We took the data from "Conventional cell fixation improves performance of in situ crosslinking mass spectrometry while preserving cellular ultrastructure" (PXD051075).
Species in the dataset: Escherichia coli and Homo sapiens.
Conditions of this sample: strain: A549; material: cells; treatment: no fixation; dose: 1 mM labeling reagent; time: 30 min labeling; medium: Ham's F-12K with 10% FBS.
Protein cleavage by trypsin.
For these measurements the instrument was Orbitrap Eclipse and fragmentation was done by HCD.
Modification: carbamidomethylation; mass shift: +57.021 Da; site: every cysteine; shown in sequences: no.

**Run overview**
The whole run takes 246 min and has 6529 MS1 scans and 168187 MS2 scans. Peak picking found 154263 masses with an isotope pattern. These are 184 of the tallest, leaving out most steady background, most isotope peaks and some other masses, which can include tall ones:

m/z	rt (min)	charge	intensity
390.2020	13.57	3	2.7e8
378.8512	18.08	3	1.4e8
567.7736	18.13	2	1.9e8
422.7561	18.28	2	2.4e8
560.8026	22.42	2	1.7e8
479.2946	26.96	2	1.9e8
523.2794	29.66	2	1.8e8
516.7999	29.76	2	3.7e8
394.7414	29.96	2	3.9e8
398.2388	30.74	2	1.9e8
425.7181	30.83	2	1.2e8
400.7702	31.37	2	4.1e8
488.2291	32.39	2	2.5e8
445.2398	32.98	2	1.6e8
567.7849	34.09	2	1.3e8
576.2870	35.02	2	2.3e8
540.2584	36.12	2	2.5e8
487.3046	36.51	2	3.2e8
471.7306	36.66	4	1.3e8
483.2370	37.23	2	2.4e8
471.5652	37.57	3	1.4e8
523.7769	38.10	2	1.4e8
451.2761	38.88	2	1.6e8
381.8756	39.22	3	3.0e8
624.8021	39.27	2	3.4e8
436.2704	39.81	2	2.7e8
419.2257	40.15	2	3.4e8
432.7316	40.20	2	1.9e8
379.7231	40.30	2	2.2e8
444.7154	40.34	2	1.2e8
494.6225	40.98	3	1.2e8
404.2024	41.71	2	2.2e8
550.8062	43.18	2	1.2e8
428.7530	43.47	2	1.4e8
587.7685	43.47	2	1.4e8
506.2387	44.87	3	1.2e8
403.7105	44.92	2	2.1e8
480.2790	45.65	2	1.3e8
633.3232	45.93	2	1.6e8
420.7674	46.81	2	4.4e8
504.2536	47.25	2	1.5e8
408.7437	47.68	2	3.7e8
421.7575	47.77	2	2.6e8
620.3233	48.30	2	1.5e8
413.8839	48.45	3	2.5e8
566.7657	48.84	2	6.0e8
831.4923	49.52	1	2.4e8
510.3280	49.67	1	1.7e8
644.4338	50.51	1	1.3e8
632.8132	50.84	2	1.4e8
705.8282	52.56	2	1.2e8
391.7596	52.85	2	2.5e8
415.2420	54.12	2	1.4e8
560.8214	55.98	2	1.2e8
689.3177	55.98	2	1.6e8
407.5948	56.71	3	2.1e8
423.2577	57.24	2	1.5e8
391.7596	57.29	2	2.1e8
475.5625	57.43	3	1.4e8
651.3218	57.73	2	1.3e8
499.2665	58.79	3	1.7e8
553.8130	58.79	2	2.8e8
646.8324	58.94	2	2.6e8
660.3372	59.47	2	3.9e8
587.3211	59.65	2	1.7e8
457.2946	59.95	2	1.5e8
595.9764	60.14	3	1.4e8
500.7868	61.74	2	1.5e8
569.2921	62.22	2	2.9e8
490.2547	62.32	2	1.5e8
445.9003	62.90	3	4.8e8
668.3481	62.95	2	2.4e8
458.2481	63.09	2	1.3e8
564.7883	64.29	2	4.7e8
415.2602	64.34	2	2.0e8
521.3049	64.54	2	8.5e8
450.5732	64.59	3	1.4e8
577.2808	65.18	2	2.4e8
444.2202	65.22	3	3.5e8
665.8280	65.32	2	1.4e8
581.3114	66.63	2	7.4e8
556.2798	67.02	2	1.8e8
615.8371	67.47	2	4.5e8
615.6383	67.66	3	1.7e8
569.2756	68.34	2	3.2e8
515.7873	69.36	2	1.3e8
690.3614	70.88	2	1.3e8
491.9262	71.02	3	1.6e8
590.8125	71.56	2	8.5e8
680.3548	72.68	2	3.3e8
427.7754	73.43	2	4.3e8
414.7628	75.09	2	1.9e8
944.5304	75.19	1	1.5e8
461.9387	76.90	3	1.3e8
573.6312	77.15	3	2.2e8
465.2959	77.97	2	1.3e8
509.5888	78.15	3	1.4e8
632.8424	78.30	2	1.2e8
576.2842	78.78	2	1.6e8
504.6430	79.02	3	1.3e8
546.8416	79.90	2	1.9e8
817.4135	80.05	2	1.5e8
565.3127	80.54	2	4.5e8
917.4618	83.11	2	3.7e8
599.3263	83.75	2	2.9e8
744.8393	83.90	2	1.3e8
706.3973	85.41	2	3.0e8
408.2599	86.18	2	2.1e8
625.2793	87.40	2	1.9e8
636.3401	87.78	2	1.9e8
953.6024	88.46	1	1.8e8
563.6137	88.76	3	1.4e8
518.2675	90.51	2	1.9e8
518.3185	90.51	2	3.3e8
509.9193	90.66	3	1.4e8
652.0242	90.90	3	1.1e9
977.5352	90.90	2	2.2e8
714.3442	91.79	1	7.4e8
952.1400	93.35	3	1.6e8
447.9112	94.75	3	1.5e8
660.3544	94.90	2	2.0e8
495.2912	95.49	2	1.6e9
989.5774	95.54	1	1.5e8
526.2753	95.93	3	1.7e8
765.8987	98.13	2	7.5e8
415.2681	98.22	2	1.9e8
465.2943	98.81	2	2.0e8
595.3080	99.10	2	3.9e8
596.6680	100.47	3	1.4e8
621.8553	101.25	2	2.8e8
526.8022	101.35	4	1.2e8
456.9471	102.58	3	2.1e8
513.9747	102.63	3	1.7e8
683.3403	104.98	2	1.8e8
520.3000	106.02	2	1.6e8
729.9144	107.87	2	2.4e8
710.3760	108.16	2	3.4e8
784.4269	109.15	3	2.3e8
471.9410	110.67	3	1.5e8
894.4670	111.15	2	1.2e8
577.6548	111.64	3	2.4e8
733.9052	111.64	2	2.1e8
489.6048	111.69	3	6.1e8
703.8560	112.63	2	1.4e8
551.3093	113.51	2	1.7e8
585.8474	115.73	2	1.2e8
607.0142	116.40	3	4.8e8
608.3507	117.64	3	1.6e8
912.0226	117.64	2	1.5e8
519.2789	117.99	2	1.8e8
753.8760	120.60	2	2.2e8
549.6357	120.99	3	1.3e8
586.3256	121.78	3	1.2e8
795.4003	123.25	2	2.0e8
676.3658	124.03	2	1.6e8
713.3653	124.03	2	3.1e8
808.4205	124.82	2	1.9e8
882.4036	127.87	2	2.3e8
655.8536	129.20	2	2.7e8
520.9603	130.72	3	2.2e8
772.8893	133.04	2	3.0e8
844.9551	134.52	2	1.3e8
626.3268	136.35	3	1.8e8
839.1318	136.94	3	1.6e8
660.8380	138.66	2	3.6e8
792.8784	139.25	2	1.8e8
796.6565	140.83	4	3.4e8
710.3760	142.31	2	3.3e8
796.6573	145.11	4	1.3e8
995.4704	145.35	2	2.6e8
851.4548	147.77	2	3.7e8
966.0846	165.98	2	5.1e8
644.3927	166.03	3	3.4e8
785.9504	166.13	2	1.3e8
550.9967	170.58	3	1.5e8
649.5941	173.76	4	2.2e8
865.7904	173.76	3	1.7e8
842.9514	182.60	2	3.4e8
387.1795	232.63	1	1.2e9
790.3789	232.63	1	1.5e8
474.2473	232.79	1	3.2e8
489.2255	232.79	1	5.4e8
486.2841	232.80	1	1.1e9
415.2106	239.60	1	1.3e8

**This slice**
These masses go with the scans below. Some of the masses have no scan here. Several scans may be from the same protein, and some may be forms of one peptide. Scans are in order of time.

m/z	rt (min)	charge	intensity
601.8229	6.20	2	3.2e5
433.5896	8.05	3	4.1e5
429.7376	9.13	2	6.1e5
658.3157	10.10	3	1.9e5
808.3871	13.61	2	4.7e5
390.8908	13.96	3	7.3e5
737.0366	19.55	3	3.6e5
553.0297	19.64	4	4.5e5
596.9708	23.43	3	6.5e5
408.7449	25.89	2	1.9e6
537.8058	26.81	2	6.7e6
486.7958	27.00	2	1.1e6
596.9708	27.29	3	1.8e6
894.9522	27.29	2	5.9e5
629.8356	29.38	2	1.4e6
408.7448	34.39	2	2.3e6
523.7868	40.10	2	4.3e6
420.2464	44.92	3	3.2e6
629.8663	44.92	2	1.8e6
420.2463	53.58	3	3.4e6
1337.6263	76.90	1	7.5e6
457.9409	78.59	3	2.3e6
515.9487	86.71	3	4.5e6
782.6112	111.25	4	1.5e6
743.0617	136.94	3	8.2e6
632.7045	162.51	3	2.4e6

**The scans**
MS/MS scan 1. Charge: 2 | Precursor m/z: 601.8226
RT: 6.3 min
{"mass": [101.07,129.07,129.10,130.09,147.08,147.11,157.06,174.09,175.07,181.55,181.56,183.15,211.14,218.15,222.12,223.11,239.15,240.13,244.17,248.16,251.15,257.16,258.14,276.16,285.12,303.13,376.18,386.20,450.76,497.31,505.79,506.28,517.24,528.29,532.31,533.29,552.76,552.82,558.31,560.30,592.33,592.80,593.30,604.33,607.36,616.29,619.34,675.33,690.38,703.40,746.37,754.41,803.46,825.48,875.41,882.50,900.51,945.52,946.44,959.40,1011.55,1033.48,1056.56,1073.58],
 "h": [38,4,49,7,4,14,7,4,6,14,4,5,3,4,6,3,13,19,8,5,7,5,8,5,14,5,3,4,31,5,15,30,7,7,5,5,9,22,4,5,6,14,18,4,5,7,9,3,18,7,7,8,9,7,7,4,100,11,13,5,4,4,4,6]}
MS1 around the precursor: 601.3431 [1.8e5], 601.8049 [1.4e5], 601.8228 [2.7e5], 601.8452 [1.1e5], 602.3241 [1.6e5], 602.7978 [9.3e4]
Likeliest peptide: SSQPLASKQEK [99%]
From: High mobility group protein HMG-I/HMG-Y (HMGA1, P17096)
Interpreted peaks: {"y8+": 900.51, "y1-H2O+": 129.10, "Imm-Q": 101.07, "y8++": 450.76, "y9-NH3++": 506.28, "y6+": 690.38, "y9-H2O++": 505.79, "y1+": 147.11, "b3-H2O+": 285.12, "y7+": 803.46, "y5+": 619.34, "y2-H2O+": 258.14, "y1-NH3+": 130.09, "b2-H2O+": 157.06, "b2+": 175.07, "int(PL-CO)": 183.15, "y2+": 276.16, "y4+": 532.31, "int(PLASK)": 497.31, "b3+": 303.13, "y3-H2O+": 386.20, "a2+": 147.08, "y8-H2O+": 882.50, "y10++": 558.31, "y9-NH3+": 1011.55, "int(PL)": 211.14}
Looks chimeric with: KQEIVAEKEK [z=2] - b2+ 257.16, y4+ 533.29, y5+ 604.33, y6+ 703.40, y8+ 945.52, y9+ 1073.58

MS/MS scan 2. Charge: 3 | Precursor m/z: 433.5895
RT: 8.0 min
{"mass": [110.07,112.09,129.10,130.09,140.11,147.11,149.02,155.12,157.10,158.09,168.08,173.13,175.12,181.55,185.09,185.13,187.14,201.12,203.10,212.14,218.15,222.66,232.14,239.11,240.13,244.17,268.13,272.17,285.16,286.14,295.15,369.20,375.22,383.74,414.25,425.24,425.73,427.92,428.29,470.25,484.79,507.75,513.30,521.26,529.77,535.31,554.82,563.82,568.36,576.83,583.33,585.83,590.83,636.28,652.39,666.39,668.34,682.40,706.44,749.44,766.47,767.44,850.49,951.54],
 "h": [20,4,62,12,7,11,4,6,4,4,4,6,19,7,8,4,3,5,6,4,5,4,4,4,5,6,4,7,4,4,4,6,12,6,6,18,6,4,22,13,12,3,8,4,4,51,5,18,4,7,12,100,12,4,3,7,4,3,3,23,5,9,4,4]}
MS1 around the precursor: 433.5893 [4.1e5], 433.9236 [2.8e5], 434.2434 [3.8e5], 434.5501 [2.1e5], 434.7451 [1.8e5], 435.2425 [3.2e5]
Likeliest peptide: KTTTTPGRK[+56.0262]PR [90%]
From: High mobility group protein HMG-I/HMG-Y (HMGA1, P17096)
Interpreted peaks: {"y10++": 585.83, "y9++": 535.31, "y6-NH3+": 749.44, "y1+": 175.12, "y8++": 484.79, "y6-NH3++": 375.22, "int(TT-H2O)": 185.09, "y10-H2O++": 576.83, "y2+": 272.17, "int(TT)": 203.10, "y6++": 383.74, "y6+": 766.47, "y7-NH3+": 850.49, "prec-NH3+++": 427.92, "b3-H2O++": 157.10, "Imm-R-NH3": 112.09, "y1-NH3+": 158.09, "y8-NH3+": 951.54, "b2-H2O+": 212.14, "y5-NH3+": 652.39}

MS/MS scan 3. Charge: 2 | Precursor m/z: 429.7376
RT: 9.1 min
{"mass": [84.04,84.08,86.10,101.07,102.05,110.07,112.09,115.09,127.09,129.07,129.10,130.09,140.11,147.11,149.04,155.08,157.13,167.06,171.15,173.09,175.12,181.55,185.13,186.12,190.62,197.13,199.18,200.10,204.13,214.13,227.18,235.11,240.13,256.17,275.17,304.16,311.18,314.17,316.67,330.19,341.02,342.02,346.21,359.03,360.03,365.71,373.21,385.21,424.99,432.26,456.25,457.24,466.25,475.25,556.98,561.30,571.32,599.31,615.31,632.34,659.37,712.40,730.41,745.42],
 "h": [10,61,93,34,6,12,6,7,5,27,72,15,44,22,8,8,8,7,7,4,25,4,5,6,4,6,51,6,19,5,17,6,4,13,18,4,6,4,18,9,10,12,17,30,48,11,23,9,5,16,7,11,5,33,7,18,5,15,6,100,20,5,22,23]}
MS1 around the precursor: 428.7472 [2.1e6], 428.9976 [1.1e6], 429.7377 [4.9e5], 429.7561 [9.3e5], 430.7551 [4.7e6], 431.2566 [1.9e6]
Likeliest peptide: GAAK[+56.0262]EAAGK [90%]
From: Heterogeneous nuclear ribonucleoprotein U (HNRNPU, Q00839)
Interpreted peaks: {"y1-H2O+": 129.10, "Imm-K-NH3": 84.08, "a2+": 101.07, "y5+": 475.25, "b2+": 129.07, "y7+": 730.41, "y1+": 147.11, "y6+": 659.37, "y2+": 204.13, "y3+": 275.17, "y4+": 346.21, "y1-NH3+": 130.09, "y7++": 365.71, "y5-H2O+": 457.24, "Imm-E-H2O": 84.04, "int(AK[+56.0262]E)": 385.21, "y6++": 330.19, "int(AAK[+56.0262]E)": 456.25, "b3+": 200.10, "Imm-E": 102.05, "y2-H2O+": 186.12, "y7-H2O+": 712.40}

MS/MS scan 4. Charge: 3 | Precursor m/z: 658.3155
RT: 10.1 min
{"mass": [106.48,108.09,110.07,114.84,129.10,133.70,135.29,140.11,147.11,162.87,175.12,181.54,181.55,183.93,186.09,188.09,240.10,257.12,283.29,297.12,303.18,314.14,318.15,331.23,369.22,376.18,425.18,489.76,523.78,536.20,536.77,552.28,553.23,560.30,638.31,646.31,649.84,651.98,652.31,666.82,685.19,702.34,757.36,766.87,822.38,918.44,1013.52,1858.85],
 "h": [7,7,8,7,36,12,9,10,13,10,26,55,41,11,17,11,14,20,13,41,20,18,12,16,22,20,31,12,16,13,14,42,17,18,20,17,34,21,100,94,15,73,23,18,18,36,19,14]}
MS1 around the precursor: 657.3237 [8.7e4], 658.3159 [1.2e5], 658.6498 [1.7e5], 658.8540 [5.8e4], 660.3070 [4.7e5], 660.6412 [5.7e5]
Likeliest peptide: QGQQQAGGDGKTEQK[+56.0262]GGDK [90%]
From: a variant or close relative of Heterogeneous nuclear ribonucleoprotein U (HNRNPU, Q00839)
Interpreted peaks: {"prec-H2O+++": 652.31, "y13++": 666.82, "y14++": 702.34, "y10++": 552.28, "b3-NH3+": 297.12, "y8+": 918.44, "y1-H2O+": 129.10, "b4-NH3+": 425.18, "y15-H2O++": 757.36, "y4+": 376.18, "int(QQ)": 257.12, "y12++": 638.31, "b3+": 314.14, "y5+": 560.30, "b5-NH3+": 553.23, "b2+": 186.09, "y9++": 523.78, "y1+": 147.11}

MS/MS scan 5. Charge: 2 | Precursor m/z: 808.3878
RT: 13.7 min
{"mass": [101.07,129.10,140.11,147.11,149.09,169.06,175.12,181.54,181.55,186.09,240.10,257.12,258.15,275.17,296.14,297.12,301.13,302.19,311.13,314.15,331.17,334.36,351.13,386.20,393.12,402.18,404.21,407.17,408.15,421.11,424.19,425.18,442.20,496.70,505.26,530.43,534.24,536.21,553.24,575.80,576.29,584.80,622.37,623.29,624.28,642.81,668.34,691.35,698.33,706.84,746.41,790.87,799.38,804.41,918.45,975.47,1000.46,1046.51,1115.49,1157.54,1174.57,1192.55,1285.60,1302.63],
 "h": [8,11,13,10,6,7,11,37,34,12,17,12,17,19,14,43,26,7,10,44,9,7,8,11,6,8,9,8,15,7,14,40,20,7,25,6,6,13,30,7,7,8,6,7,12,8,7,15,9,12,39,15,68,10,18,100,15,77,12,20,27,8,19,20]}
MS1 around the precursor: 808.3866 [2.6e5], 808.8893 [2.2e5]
Against scan 4, the neutral mass is about 357.16 Da lighter. Shared peaks include that scan's b2+, b3+ and y1+.
Likeliest peptide: QGQQQAGGDGK[+56.0262]TEQK [90%]
From: a variant or close relative of Heterogeneous nuclear ribonucleoprotein U (HNRNPU, Q00839)
Interpreted peaks: {"y9+": 975.47, "y10+": 1046.51, "prec-H2O++": 799.38, "b3+": 314.15, "b3-NH3+": 297.12, "b4-NH3+": 425.18, "y6+": 746.41, "b5-NH3+": 553.24, "y11+": 1174.57, "y4+": 505.26, "y11-NH3+": 1157.54, "b4+": 442.20, "y12+": 1302.63, "y2+": 275.17, "y12-NH3+": 1285.60, "y8+": 918.45, "y2-NH3+": 258.15, "b3-H2O+": 296.14, "b4-H2O+": 424.19, "b2+": 186.09, "y13-H2O++": 706.84, "int(QQ)": 257.12, "b6-NH3+": 624.28, "y1-H2O+": 129.10, "y3-H2O+": 386.20, "y1+": 147.11, "y3+": 404.21, "a1+": 101.07, "y12-H2O++": 642.81, "b2-NH3+": 169.06, "b6-H2O+": 623.29}

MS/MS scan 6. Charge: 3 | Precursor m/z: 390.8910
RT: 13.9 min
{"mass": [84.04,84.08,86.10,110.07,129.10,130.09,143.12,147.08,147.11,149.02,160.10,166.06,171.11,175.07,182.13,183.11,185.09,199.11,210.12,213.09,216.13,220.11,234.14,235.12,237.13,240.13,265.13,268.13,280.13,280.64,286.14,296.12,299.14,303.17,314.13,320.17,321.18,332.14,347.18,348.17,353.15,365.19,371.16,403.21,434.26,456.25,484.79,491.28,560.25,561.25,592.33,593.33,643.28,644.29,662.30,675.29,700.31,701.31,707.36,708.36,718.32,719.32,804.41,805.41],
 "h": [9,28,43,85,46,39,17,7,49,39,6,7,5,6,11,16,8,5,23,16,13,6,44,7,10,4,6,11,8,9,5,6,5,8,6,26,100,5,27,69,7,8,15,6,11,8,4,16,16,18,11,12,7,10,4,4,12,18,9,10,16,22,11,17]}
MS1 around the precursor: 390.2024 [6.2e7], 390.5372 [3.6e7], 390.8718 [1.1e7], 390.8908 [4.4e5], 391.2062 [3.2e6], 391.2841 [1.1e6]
Likeliest peptide: TTTTPGRK[+56.0262]PR [35%]
From: High mobility group protein HMG-I/HMG-Y (HMGA1, P17096), if the peptide is right
Interpreted peaks: {"y7++": 434.26, "b2-H2O+": 185.09, "b3-H2O+": 286.14, "y8++": 484.79}

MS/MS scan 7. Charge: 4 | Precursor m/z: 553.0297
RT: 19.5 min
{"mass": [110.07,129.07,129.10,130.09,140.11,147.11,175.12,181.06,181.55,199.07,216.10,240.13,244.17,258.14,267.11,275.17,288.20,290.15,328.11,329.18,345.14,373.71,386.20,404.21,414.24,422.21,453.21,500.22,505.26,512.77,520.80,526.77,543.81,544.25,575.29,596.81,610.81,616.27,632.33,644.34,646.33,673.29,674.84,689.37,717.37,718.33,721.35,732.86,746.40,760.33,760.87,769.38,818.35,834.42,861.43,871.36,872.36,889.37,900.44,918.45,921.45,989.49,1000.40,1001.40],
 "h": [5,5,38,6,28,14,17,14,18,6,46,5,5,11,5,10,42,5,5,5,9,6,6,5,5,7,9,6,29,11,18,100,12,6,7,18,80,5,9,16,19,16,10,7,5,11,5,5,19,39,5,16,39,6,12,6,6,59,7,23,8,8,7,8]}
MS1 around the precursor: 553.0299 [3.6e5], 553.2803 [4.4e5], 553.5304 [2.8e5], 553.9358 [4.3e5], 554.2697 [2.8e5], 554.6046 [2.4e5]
Likeliest peptide: KAEGGGGGGRPGAPAAGDGK[+56.0262]TEQK [90%]
From: Heterogeneous nuclear ribonucleoprotein U (HNRNPU, Q00839)
Interpreted peaks: {"b13++": 526.77, "b15++": 610.81, "y1-H2O+": 129.10, "y4+": 505.26, "y8+": 918.45, "y6+": 746.40, "b16++": 646.33, "y1+": 147.11, "y7+": 861.43, "y2-NH3+": 258.14, "b17++": 674.84, "y2+": 275.17, "y9+": 989.49, "b14++": 575.29, "y7-H2O++": 422.21, "y8-H2O+": 900.44, "y1-NH3+": 130.09, "y6++": 373.71, "b4+": 386.20, "int(APA)": 240.13, "b19++": 760.87, "y3+": 404.21, "b3+": 329.18}

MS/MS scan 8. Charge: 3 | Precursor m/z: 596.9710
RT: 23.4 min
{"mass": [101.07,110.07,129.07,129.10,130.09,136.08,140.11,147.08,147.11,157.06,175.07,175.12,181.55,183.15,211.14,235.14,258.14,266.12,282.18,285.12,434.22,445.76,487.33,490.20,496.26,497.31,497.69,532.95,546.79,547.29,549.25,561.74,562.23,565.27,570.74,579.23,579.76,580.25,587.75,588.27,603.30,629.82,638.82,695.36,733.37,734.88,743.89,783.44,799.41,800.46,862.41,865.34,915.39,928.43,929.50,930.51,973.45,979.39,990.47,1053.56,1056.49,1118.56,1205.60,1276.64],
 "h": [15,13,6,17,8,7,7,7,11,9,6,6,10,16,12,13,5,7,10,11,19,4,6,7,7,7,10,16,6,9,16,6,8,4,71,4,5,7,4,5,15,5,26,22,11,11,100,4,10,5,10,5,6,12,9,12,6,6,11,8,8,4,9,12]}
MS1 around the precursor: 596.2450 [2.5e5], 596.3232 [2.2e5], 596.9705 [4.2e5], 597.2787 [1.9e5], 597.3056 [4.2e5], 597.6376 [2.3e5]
Compared with scan 1, this peptide measures about 586.26 Da heavier. The peaks in common include that scan's b2+ and y1+. Moved by the same mass, divided by the ion's charge: that scan's y2+ to 862.41 (y7+ here), y4+ to 1118.56 (y9+ here), y5+ to 1205.60 (y10+ here), y6+ to 1276.64 (y11+ here), y8++ to 743.89 (y13++ here).
Likeliest peptide: SSQPLASKQEK[+56.0262]DGTEK [90%]
From: High mobility group protein HMG-I/HMG-Y (HMGA1, P17096)
Interpreted peaks: {"y13++": 743.89, "y11++": 638.82, "y12++": 695.36, "y4+": 434.22, "y1-H2O+": 129.10, "y5+": 549.25, "int(PL-CO)": 183.15, "y10++": 603.30, "Imm-Q": 101.07, "y11+": 1276.64, "int(PL)": 211.14, "y8+": 990.47, "b3-H2O+": 285.12, "y1+": 147.11, "y13-H2O++": 734.88, "y6+": 733.37, "int(PLA)": 282.18, "y7+": 862.41, "y14-NH3++": 799.41, "y10+": 1205.60, "b2-H2O+": 157.06, "y1-NH3+": 130.09, "y13+++": 496.26, "y5-H2O++": 266.12, "int(PLASK)": 497.31, "a2+": 147.08, "b2+": 175.07, "y8-NH3+": 973.45, "y2-H2O+": 258.14, "y11-H2O++": 629.82, "y9+": 1118.56}

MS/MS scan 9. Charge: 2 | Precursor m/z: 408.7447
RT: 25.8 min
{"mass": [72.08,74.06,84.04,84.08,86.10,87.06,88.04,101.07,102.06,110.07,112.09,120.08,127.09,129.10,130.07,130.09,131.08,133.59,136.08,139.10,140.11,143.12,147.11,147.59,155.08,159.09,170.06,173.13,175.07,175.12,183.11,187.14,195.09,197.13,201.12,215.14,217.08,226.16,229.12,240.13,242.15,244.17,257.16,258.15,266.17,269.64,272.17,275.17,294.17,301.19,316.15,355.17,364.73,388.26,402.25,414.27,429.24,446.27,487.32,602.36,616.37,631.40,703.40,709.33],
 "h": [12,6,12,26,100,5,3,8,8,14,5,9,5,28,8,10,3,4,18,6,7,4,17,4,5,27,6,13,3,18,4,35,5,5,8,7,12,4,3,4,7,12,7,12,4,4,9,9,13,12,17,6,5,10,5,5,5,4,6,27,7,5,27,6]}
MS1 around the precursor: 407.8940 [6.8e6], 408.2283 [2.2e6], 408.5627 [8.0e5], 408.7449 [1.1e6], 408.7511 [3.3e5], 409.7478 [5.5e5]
Likeliest peptide: ISEVLQK [90%]
Interpreted peaks: {"Imm-L/I": 86.10, "y1-H2O+": 129.10, "y6+": 703.40, "Imm-K-NH3": 84.08, "int(SEV)": 316.15, "y1+": 147.11, "a2+": 173.13, "Imm-E-H2O": 84.04, "y4++": 244.17, "y2-NH3+": 258.15, "Imm-V": 72.08, "y1-NH3+": 130.09, "y3+": 388.26, "y2+": 275.17, "Imm-Q": 101.07, "Imm-E": 102.06, "b2+": 201.12, "y2-H2O+": 257.16, "y5+": 616.37, "y4+": 487.32, "b4+": 429.24, "b2-H2O+": 183.11}

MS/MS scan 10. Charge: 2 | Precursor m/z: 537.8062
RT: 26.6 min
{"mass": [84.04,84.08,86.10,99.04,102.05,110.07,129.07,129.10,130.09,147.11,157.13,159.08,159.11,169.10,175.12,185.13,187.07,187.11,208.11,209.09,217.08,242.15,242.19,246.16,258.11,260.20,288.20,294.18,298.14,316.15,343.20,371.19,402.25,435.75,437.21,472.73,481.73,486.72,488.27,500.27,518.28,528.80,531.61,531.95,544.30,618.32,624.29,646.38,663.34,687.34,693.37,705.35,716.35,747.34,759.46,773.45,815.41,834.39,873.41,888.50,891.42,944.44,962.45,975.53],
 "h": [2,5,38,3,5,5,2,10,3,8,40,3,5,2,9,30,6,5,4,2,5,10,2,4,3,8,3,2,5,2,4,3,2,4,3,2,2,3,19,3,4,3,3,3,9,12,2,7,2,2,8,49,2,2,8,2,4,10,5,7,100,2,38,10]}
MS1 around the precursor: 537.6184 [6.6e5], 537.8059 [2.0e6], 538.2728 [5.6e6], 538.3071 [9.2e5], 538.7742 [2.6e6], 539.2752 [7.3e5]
Likeliest peptide: VSELKEELK [99%]
From: Heterogeneous nuclear ribonucleoprotein U (HNRNPU, Q00839)
Interpreted peaks: {"Imm-L/I": 86.10, "y8++": 488.27, "y8+": 975.53, "y1-H2O+": 129.10, "y1+": 147.11, "y6+": 759.46, "y2+": 260.20, "y5+": 646.38, "y7+": 888.50, "Imm-K-NH3": 84.08, "b3-H2O+": 298.14, "a2+": 159.11, "b2+": 187.11, "Imm-E": 102.05, "y4+": 518.28, "y7-H2O++": 435.75, "b7+": 815.41, "y1-NH3+": 130.09, "y4-H2O+": 500.27, "prec-H2O++": 528.80, "b3+": 316.15, "y2-H2O+": 242.19, "Imm-E-H2O": 84.04, "b2-H2O+": 169.10}
Looks chimeric with: LAGESESNLR [z=2] - y1+ 175.12, b2+ 185.13, b3+ 242.15, y2+ 288.20, b4+ 371.19, y3+ 402.25, y5+ 618.32, y6+ 705.35, y7+ 834.39, y8+ 891.42, y9+ 962.45

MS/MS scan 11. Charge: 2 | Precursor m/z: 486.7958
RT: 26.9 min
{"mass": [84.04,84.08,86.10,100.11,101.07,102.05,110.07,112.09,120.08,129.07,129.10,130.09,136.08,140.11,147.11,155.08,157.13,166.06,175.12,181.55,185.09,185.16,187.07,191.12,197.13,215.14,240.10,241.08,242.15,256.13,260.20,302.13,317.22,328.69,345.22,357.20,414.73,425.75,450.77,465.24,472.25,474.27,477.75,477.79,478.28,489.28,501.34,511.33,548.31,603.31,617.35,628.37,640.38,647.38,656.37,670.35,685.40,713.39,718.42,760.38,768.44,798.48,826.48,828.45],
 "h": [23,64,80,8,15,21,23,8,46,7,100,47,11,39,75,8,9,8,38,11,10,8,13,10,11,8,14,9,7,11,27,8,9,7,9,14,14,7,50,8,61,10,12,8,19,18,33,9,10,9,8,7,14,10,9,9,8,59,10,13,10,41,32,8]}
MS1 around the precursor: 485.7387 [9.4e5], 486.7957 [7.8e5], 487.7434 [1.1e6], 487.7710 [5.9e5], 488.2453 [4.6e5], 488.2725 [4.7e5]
Likeliest peptide: RLSDK[+56.0262]GLK [90%]
From: Heterogeneous nuclear ribonucleoprotein U (HNRNPU, Q00839)
Interpreted peaks: {"y1-H2O+": 129.10, "Imm-L/I": 86.10, "y1+": 147.11, "Imm-K-NH3": 84.08, "b4+": 472.25, "b6+": 713.39, "y1-NH3+": 130.09, "a7+": 798.48, "y4+": 501.34, "b7+": 826.48, "y2+": 260.20, "prec-NH3++": 478.28, "b6++": 357.20, "b5+": 656.37, "y3+": 317.22, "a6+": 685.40, "Imm-R-NH3": 112.09, "prec-H2O++": 477.79, "b5++": 328.69}

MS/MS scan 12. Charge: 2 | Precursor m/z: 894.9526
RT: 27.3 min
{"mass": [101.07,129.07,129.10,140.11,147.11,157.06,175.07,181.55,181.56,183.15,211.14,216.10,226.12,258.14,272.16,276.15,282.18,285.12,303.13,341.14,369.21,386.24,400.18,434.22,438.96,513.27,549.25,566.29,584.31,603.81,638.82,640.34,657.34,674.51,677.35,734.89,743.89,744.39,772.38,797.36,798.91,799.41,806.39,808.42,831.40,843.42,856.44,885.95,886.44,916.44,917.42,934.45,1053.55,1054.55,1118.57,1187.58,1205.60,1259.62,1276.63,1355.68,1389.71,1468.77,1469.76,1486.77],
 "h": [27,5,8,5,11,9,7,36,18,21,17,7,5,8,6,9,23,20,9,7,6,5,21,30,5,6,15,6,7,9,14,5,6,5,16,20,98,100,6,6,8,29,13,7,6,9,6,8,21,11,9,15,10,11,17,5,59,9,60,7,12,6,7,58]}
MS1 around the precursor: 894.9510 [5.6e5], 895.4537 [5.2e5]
Same neutral mass as scan 8, in a different charge state, but 4 min later. A modification may sit on another residue here, which would move the fragments between the two sites. Shared peaks include scan 8's y1+, y4+, y5+, y9+, y10+, y11+, y11++ and y13++.
Likeliest peptide: SSQPLASK[+56.0262]QEKDGTEK [90%]
From: High mobility group protein HMG-I/HMG-Y (HMGA1, P17096)
Interpreted peaks: {"y13++ isotope": 744.39, "y13++": 743.89, "y11+": 1276.63, "y10+": 1205.60, "y13+": 1486.77, "y4+": 434.22, "y14-NH3++": 799.41, "Imm-Q": 101.07, "int(PLA)": 282.18, "int(PL-CO)": 183.15, "b4+": 400.18, "prec-NH3++": 886.44, "y13-H2O++": 734.89, "b3-H2O+": 285.12, "y9+": 1118.57, "int(PL)": 211.14, "y6+": 677.35, "y8+": 934.45, "y5+": 549.25, "y11++": 638.82, "y7+": 806.39, "y12+": 1389.71, "y1+": 147.11, "y8-H2O+": 916.44, "y2+": 276.15, "b3+": 303.13, "b2-H2O+": 157.06, "y8-NH3+": 917.42, "y1-H2O+": 129.10, "prec-H2O++": 885.95, "y14-H2O++": 798.91, "y2-H2O+": 258.14, "b2+": 175.07, "y13-H2O+ isotope": 1469.76, "b12+": 1355.68, "int(SQ)": 216.10, "b6+": 584.31, "b6-H2O+": 566.29, "y13-H2O+": 1468.77, "b5+": 513.27, "int(SK[+56.0262])": 272.16, "int(PLAS)": 369.21, "int(QP)": 226.12}

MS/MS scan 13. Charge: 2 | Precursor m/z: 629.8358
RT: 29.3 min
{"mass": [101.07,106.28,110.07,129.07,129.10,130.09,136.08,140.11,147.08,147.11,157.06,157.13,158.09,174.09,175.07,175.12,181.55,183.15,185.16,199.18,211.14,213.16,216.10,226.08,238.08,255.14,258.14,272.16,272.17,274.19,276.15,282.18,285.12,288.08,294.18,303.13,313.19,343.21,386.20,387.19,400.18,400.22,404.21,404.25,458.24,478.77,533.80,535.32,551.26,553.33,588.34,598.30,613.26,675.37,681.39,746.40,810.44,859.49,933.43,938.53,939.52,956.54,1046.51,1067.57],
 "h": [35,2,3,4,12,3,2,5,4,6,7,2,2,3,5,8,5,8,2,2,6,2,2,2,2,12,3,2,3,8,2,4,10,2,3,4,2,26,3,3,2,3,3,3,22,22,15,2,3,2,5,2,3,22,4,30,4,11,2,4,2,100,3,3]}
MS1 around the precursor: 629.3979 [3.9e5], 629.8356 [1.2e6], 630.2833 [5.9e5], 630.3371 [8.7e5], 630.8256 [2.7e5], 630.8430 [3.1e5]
Against scan 1, the neutral mass is about 56.03 Da heavier. Recurring here: scan 1's b2+, b3+, y1+ and y2+. Moved by the same mass: that scan's y4+ to 588.34, y5+ to 675.37, y6+ to 746.40, y7+ to 859.49, y8+ to 956.54.
Likeliest peptide: SSQPLASK[+56.0262]QEK [90%]
From: High mobility group protein HMG-I/HMG-Y (HMGA1, P17096)
Interpreted peaks: {"y8+": 956.54, "Imm-Q": 101.07, "y6+": 746.40, "y8++": 478.77, "y5+": 675.37, "y9-H2O++": 533.80, "y1-H2O+": 129.10, "y7+": 859.49, "b3-H2O+": 285.12, "int(PL-CO)": 183.15, "b2-H2O+": 157.06, "y1+": 147.11, "int(PL)": 211.14, "y4+": 588.34, "b2+": 175.07, "a2+": 147.08, "y8-H2O+": 938.53, "int(PLA)": 282.18, "int(PLASK[+56.0262]Q)": 681.39, "b3+": 303.13, "y2-H2O+": 258.14, "y3-H2O+": 386.20, "y3-NH3+": 387.19, "y3+": 404.21, "y1-NH3+": 130.09, "y9-NH3+": 1067.57, "int(SK[+56.0262]Q)": 400.22, "y8-NH3+": 939.52, "int(SQ)": 216.10, "int(PLASK[+56.0262])": 553.33, "b4+": 400.18, "int(K[+56.0262]Q)": 313.19, "y2+": 276.15, "int(SK[+56.0262])": 272.16}

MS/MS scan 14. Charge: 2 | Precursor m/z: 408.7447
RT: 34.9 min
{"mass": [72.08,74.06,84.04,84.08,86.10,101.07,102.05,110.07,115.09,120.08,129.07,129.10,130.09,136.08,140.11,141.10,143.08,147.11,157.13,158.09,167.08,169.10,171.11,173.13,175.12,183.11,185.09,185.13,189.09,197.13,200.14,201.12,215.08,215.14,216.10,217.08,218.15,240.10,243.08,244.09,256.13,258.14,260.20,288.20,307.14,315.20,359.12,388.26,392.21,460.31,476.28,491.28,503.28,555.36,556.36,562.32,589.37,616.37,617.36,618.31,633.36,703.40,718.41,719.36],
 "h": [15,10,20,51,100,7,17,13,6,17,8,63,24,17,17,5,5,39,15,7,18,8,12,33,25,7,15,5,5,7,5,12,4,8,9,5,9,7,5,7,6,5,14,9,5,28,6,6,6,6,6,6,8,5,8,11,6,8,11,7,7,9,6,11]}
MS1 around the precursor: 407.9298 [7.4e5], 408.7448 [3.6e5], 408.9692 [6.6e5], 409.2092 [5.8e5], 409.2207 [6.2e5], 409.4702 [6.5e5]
Likeliest peptide: SLLDQLK [70%] / ISEVLQK [10%]
Different peptides fit this precursor.
Interpreted peaks under the best match: {"Imm-L/I": 86.10, "y1-H2O+": 129.10, "Imm-K-NH3": 84.08, "y1+": 147.11, "a2+": 173.13, "y1-NH3+": 130.09, "Imm-Q-NH3": 84.04, "y2+": 260.20, "b2+": 201.12, "y4+": 503.28, "y5+": 616.37, "b2-H2O+": 183.11, "Imm-Q": 101.07, "y3+": 388.26}

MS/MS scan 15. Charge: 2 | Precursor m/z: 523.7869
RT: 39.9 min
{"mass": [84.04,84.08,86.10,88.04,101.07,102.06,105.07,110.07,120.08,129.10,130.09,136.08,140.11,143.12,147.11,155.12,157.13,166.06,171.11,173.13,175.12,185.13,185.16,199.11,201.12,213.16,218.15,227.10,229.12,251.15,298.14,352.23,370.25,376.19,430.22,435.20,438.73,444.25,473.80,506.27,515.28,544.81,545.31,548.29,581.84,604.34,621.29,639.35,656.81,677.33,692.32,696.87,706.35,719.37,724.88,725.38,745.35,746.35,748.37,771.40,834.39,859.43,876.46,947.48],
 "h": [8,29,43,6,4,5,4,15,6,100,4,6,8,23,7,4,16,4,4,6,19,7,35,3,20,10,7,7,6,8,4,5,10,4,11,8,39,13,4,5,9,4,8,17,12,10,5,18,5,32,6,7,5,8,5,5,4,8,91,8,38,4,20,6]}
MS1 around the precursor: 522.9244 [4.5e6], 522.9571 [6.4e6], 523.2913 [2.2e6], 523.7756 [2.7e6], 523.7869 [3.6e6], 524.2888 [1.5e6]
Likeliest peptide: GLKAELMER [99%]
From: Heterogeneous nuclear ribonucleoprotein U (HNRNPU, Q00839)
Interpreted peaks: {"y6+": 748.37, "Imm-L/I": 86.10, "y7++": 438.73, "y5+": 677.33, "Imm-K-NH3": 84.08, "a2+": 143.12, "y7+": 876.46, "y1+": 175.12, "y4+": 548.29, "y7-NH3++": 430.22, "b4+": 370.25, "Imm-E-H2O": 84.04, "y3+": 435.20, "Imm-E": 102.06, "b4-H2O+": 352.23, "b2+": 171.11, "y7-NH3+": 859.43}

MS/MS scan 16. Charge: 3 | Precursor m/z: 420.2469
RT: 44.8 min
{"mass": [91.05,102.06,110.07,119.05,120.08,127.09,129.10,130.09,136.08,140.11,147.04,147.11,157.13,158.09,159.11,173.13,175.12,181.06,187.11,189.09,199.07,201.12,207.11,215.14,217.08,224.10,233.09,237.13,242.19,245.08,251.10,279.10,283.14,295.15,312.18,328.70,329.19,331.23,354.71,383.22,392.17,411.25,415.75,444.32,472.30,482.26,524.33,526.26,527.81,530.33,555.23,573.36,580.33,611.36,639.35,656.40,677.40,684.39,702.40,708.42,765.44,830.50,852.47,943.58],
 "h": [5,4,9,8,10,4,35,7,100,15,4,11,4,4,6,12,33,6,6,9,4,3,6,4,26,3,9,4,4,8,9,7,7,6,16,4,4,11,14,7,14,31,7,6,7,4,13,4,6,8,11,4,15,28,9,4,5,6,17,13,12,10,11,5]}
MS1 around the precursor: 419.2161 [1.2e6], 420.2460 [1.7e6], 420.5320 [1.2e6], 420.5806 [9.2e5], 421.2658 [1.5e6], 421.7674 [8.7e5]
Relative to scan 10, this peptide measures about 184.12 Da heavier. Shared peaks include scan 10's b2+ and y1+. Shifted by that mass, divided by the ion's charge: scan 10's y2+ to 444.32 (y3+ here), y4+ to 702.40 (y5+ here), y5+ to 830.50 (y6+ here), y6+ to 943.58 (y7+ here), y8++ to 580.33 (y9++ here).
Likeliest peptide: VSELKEELK[+56.0262]K [90%]
From: Heterogeneous nuclear ribonucleoprotein U (HNRNPU, Q00839)
Interpreted peaks: {"y1-H2O+": 129.10, "y5+": 702.40, "y9++": 580.33, "y2+": 331.23, "y1+": 147.11, "y6+": 830.50, "y1-NH3+": 130.09, "y7++": 472.30, "y6++": 415.75, "y8-H2O++": 527.81, "y5-H2O+": 684.39, "y3+": 444.32, "b2+": 187.11, "a2+": 159.11, "y7+": 943.58, "Imm-E": 102.06, "y4+": 573.36}

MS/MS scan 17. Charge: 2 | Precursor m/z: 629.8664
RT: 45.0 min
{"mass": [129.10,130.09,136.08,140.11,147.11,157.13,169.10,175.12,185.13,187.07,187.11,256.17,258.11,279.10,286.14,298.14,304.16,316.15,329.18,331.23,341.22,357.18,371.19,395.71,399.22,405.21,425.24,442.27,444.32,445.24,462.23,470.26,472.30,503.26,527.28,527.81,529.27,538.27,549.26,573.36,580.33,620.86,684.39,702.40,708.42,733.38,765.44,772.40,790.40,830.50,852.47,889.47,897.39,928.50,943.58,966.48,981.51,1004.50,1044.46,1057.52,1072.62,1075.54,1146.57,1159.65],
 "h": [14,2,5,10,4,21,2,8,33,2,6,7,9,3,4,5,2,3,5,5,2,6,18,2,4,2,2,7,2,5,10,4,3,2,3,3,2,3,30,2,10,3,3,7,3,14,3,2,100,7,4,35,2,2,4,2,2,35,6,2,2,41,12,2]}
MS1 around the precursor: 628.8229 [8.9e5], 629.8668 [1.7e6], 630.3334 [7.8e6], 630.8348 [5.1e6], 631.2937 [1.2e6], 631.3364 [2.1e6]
Likeliest peptide: VSELKEELK[+56.0262]K [40%]
From: Heterogeneous nuclear ribonucleoprotein U (HNRNPU, Q00839), if the peptide is right
Interpreted peaks: {"y1-H2O+": 129.10, "y9++": 580.33, "y6+": 830.50, "y5+": 702.40, "b2+": 187.11, "b3-H2O+": 298.14, "y2+": 331.23, "y1+": 147.11, "y7+": 943.58, "y8-H2O++": 527.81, "b3+": 316.15, "y7++": 472.30, "y5-H2O+": 684.39, "prec-H2O++": 620.86, "y3+": 444.32, "y8+": 1072.62, "y9+": 1159.65, "b2-H2O+": 169.10, "y4+": 573.36, "y1-NH3+": 130.09, "b8+": 928.50}

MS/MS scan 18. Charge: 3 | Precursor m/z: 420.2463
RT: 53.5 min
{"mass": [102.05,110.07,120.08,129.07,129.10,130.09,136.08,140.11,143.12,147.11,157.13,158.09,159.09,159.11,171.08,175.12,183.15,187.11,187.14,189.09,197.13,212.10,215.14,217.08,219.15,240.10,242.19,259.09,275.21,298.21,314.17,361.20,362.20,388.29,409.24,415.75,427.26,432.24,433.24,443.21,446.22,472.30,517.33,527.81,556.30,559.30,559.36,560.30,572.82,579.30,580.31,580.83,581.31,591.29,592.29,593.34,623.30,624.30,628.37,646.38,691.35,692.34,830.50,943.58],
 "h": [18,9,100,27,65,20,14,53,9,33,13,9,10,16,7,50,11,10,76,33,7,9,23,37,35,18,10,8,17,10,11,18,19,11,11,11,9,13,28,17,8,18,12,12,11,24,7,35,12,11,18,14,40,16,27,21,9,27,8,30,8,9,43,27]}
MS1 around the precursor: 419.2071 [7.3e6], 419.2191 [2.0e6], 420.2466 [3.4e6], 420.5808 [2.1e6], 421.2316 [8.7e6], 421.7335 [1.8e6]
Same precursor as scan 16, but 9 min later. A modification may sit on another residue here, which would move the fragments between the two sites. Recurring here: that scan's b2+, y1+, y6+, y6++, y7+ and y7++.
Likeliest peptide: VSELK[+56.0262]EELKK [90%]
From: Heterogeneous nuclear ribonucleoprotein U (HNRNPU, Q00839)
Interpreted peaks: {"y1-H2O+": 129.10, "y6+": 830.50, "y1+": 147.11, "y5+": 646.38, "y7+": 943.58, "y1-NH3+": 130.09, "Imm-E": 102.05, "y7++": 472.30, "y2+": 275.21, "a2+": 159.11, "y8-H2O++": 527.81, "y4+": 517.33, "y6++": 415.75, "y3+": 388.29, "b2+": 187.11, "y5-H2O+": 628.37}

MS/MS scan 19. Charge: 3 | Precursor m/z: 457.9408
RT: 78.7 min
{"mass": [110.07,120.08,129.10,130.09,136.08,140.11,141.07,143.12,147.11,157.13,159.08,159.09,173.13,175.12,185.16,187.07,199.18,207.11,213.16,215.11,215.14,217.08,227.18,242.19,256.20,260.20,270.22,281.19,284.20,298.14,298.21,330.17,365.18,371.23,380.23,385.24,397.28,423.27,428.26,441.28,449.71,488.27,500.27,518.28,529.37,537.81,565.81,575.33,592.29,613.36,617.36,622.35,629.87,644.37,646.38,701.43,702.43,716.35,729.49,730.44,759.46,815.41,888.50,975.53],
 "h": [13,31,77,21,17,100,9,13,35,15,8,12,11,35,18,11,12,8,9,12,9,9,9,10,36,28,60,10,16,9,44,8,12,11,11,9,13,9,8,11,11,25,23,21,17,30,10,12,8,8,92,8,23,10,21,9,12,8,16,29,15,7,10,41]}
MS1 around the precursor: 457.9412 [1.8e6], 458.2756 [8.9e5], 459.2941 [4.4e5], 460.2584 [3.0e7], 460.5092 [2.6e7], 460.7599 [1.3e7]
Compared with scan 10, the neutral mass is about 297.20 Da heavier. Shared peaks include that scan's y1+, y2+, y4+, y5+, y6+, y7+, y8+ and y8++. Shifted by that mass: that scan's b3+ to 613.36 (b5+ here).
Likeliest peptide: LK[+56.0262]VSELKEELK [90%]
From: Heterogeneous nuclear ribonucleoprotein U (HNRNPU, Q00839)
Interpreted peaks: {"y1-H2O+": 129.10, "a2+": 270.22, "b2+": 298.21, "y8+": 975.53, "y1+": 147.11, "y9++": 537.81, "y2+": 260.20, "y8++": 488.27, "y4-H2O+": 500.27, "y10++": 629.87, "y5+": 646.38, "y4+": 518.28, "y1-NH3+": 130.09, "y6+": 759.46, "b3+": 397.28, "y3-H2O+": 371.23, "y6++": 380.23, "y7+": 888.50, "b2-NH3+": 281.19, "y2-H2O+": 242.19, "b5+": 613.36, "int(SEL)": 330.17}

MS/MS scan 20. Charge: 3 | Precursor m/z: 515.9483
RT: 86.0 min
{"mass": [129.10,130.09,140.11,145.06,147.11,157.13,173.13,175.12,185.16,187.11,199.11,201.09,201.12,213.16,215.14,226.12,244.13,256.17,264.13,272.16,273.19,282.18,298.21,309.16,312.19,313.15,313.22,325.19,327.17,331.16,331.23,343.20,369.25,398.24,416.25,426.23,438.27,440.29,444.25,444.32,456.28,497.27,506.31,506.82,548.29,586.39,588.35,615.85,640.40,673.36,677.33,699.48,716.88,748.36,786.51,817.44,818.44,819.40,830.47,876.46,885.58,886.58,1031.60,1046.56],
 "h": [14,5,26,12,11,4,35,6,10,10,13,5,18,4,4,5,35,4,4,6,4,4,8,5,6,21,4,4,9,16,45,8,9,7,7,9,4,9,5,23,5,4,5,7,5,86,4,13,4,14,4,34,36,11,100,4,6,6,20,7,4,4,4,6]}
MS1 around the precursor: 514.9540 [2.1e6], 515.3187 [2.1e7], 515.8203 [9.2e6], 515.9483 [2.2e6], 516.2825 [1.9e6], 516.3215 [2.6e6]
Compared with scan 15, this peptide measures about 499.26 Da heavier. Recurring here: that scan's y1+, y4+, y5+, y6+ and y7+.
Likeliest peptide: LSDK[+56.0262]GLKAELMER [85%]
From: Heterogeneous nuclear ribonucleoprotein U (HNRNPU, Q00839)
Interpreted peaks: {"y12++": 716.88, "a2+": 173.13, "b2+": 201.12, "y11++": 673.36, "y10++": 615.85, "y6+": 748.36, "y7+": 876.46, "y1+": 175.12, "y9+": 1046.56, "y4+": 548.29, "y5+": 677.33}

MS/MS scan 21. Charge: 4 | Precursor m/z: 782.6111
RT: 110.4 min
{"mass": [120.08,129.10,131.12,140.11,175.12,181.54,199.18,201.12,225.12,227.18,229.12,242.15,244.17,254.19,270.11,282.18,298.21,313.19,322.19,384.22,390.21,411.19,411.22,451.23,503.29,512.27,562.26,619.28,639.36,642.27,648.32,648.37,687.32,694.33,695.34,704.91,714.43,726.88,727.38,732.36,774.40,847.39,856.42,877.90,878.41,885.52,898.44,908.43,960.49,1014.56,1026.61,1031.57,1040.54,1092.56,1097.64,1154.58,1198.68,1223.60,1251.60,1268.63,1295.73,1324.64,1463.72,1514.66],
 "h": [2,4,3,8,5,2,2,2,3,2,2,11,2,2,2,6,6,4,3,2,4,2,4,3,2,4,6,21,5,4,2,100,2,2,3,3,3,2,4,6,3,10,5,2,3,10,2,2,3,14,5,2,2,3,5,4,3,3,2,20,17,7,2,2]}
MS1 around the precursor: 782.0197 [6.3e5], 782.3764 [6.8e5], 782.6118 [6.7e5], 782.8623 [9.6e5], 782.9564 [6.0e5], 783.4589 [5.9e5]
Likeliest peptide: LQAALDDEEAGGRPAMEPGN[+0.9840]GSLDLGGDSAGR [40%]
From: Heterogeneous nuclear ribonucleoprotein U (HNRNPU, Q00839), if the peptide is right
Interpreted peaks: {"y7+": 619.28, "b2+": 242.15, "y9+": 847.39, "y8+": 732.36, "y6+": 562.26, "y1+": 175.12, "b3+": 313.19, "y4+": 390.21, "b17++ isotope": 878.41, "b2-NH3+": 225.12, "int(PGN[+0.9840])": 270.11, "b4+": 384.22, "y15++": 687.32, "b17++": 877.90}

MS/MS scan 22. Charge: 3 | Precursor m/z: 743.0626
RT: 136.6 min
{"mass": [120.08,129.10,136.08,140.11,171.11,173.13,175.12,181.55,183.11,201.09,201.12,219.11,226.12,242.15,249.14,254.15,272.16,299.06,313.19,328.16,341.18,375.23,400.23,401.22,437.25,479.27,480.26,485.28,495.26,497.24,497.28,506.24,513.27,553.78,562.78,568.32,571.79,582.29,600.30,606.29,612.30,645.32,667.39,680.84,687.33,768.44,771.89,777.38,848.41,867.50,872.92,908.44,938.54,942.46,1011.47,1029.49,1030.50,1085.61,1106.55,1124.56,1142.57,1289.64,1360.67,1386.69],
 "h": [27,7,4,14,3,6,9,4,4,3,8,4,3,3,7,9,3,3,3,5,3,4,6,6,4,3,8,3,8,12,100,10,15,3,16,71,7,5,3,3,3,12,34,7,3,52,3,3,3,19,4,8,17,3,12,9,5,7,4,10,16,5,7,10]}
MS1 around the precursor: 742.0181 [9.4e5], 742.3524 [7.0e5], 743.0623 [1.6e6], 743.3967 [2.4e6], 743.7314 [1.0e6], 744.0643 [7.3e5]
Likeliest peptide: EAAGK[+56.0262]SSGPTSLFAVTVAPPGAR [55%]
From: Heterogeneous nuclear ribonucleoprotein U (HNRNPU, Q00839), if the peptide is right
Interpreted peaks: {"y5+": 497.28, "y6+": 568.32, "y8+": 768.44, "y7+": 667.39, "Imm-F": 120.08, "y9+": 867.50, "y10+": 938.54, "b12+": 1142.57, "b12-H2O++": 562.78, "b5+": 513.27, "b13++": 645.32, "b11-H2O+": 1011.47, "b11-H2O++": 506.24, "b12-H2O+": 1124.56, "y1+": 175.12, "b11+": 1029.49, "int(K[+56.0262]S-H2O)": 254.15, "b5-H2O+": 495.26, "y5-NH3+": 480.26, "int(SL)": 201.12, "b14++": 680.84, "y11+": 1085.61, "y5++": 249.14, "b12++": 571.79, "b14+": 1360.67, "y4+": 400.23, "int(SL-CO)": 173.13, "b13+": 1289.64, "b6-H2O+": 582.29, "int(FA)": 219.11, "int(SL-H2O)": 183.11, "int(K[+56.0262]S)": 272.16, "b6+": 600.30, "int(AGK[+56.0262])": 313.19, "int(PGA)": 226.12, "b16-H2O++": 771.89, "b7+": 687.33, "b10+": 942.46, "int(GK[+56.0262])": 242.15, "int(AV)": 171.11, "b2+": 201.09}

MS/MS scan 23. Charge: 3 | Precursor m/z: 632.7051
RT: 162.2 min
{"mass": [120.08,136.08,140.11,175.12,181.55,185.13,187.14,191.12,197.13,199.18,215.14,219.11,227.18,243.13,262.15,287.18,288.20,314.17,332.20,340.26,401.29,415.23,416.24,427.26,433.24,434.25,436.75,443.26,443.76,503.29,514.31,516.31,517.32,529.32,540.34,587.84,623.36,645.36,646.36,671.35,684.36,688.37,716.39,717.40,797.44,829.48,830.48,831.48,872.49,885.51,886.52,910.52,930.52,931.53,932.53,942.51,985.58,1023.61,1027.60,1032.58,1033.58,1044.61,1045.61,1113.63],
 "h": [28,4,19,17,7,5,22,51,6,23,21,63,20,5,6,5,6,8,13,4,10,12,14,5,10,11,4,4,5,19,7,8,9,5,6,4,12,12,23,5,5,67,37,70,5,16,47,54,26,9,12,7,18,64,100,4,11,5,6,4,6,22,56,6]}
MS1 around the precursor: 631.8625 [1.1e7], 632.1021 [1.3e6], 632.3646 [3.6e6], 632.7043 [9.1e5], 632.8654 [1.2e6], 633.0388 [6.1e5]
Likeliest peptide: unidentified

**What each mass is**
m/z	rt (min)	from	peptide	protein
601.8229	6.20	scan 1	SSQPLASKQEK	HMGA1
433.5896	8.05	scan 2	KTTTTPGRK[+56.0262]PR	HMGA1
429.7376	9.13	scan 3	GAAK[+56.0262]EAAGK	HNRNPU
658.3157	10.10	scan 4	QGQQQAGGDGKTEQK[+56.0262]GGDK	a variant or close relative of HNRNPU
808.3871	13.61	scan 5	QGQQQAGGDGK[+56.0262]TEQK	a variant or close relative of HNRNPU
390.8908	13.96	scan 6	TTTTPGRK[+56.0262]PR (only a guess)	HMGA1, if the peptide is right
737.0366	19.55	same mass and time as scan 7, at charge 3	KAEGGGGGGRPGAPAAGDGK[+56.0262]TEQK	HNRNPU
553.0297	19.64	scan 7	KAEGGGGGGRPGAPAAGDGK[+56.0262]TEQK	HNRNPU
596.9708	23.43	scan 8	SSQPLASKQEK[+56.0262]DGTEK	HMGA1
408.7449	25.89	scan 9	ISEVLQK	-
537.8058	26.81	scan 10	VSELKEELK	HNRNPU
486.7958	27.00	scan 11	RLSDK[+56.0262]GLK	HNRNPU
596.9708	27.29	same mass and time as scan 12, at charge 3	SSQPLASK[+56.0262]QEKDGTEK	HMGA1
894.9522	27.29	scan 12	SSQPLASK[+56.0262]QEKDGTEK	HMGA1
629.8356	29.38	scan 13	SSQPLASK[+56.0262]QEK	HMGA1
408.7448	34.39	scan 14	SLLDQLK (uncertain)	-
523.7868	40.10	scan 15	GLKAELMER	HNRNPU
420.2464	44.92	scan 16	VSELKEELK[+56.0262]K	HNRNPU
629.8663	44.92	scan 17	VSELKEELK[+56.0262]K (only a guess)	HNRNPU, if the peptide is right
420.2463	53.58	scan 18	VSELK[+56.0262]EELKK	HNRNPU
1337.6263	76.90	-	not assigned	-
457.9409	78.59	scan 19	LK[+56.0262]VSELKEELK	HNRNPU
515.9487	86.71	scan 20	LSDK[+56.0262]GLKAELMER	HNRNPU
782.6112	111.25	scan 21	LQAALDDEEAGGRPAMEPGN[+0.9840]GSLDLGGDSAGR (only a guess)	HNRNPU, if the peptide is right
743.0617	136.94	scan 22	EAAGK[+56.0262]SSGPTSLFAVTVAPPGAR (uncertain)	HNRNPU, if the peptide is right
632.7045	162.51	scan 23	not assigned	-

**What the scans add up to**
- Scans 1, 2, 8, 12 and 13: 3 peptides of High mobility group protein HMG-I/HMG-Y (HMGA1, P17096). These scans cover residues 8-23 and 74-84 of its 107 residues. Scan 6 may belong here too.
- Scans 3, 4, 5, 7, 10, 11, 15, 16, 18, 19 and 20: 10 peptides of Heterogeneous nuclear ribonucleoprotein U (HNRNPU, Q00839) or of its close relatives. Scans 17, 21 and 22 may belong here too.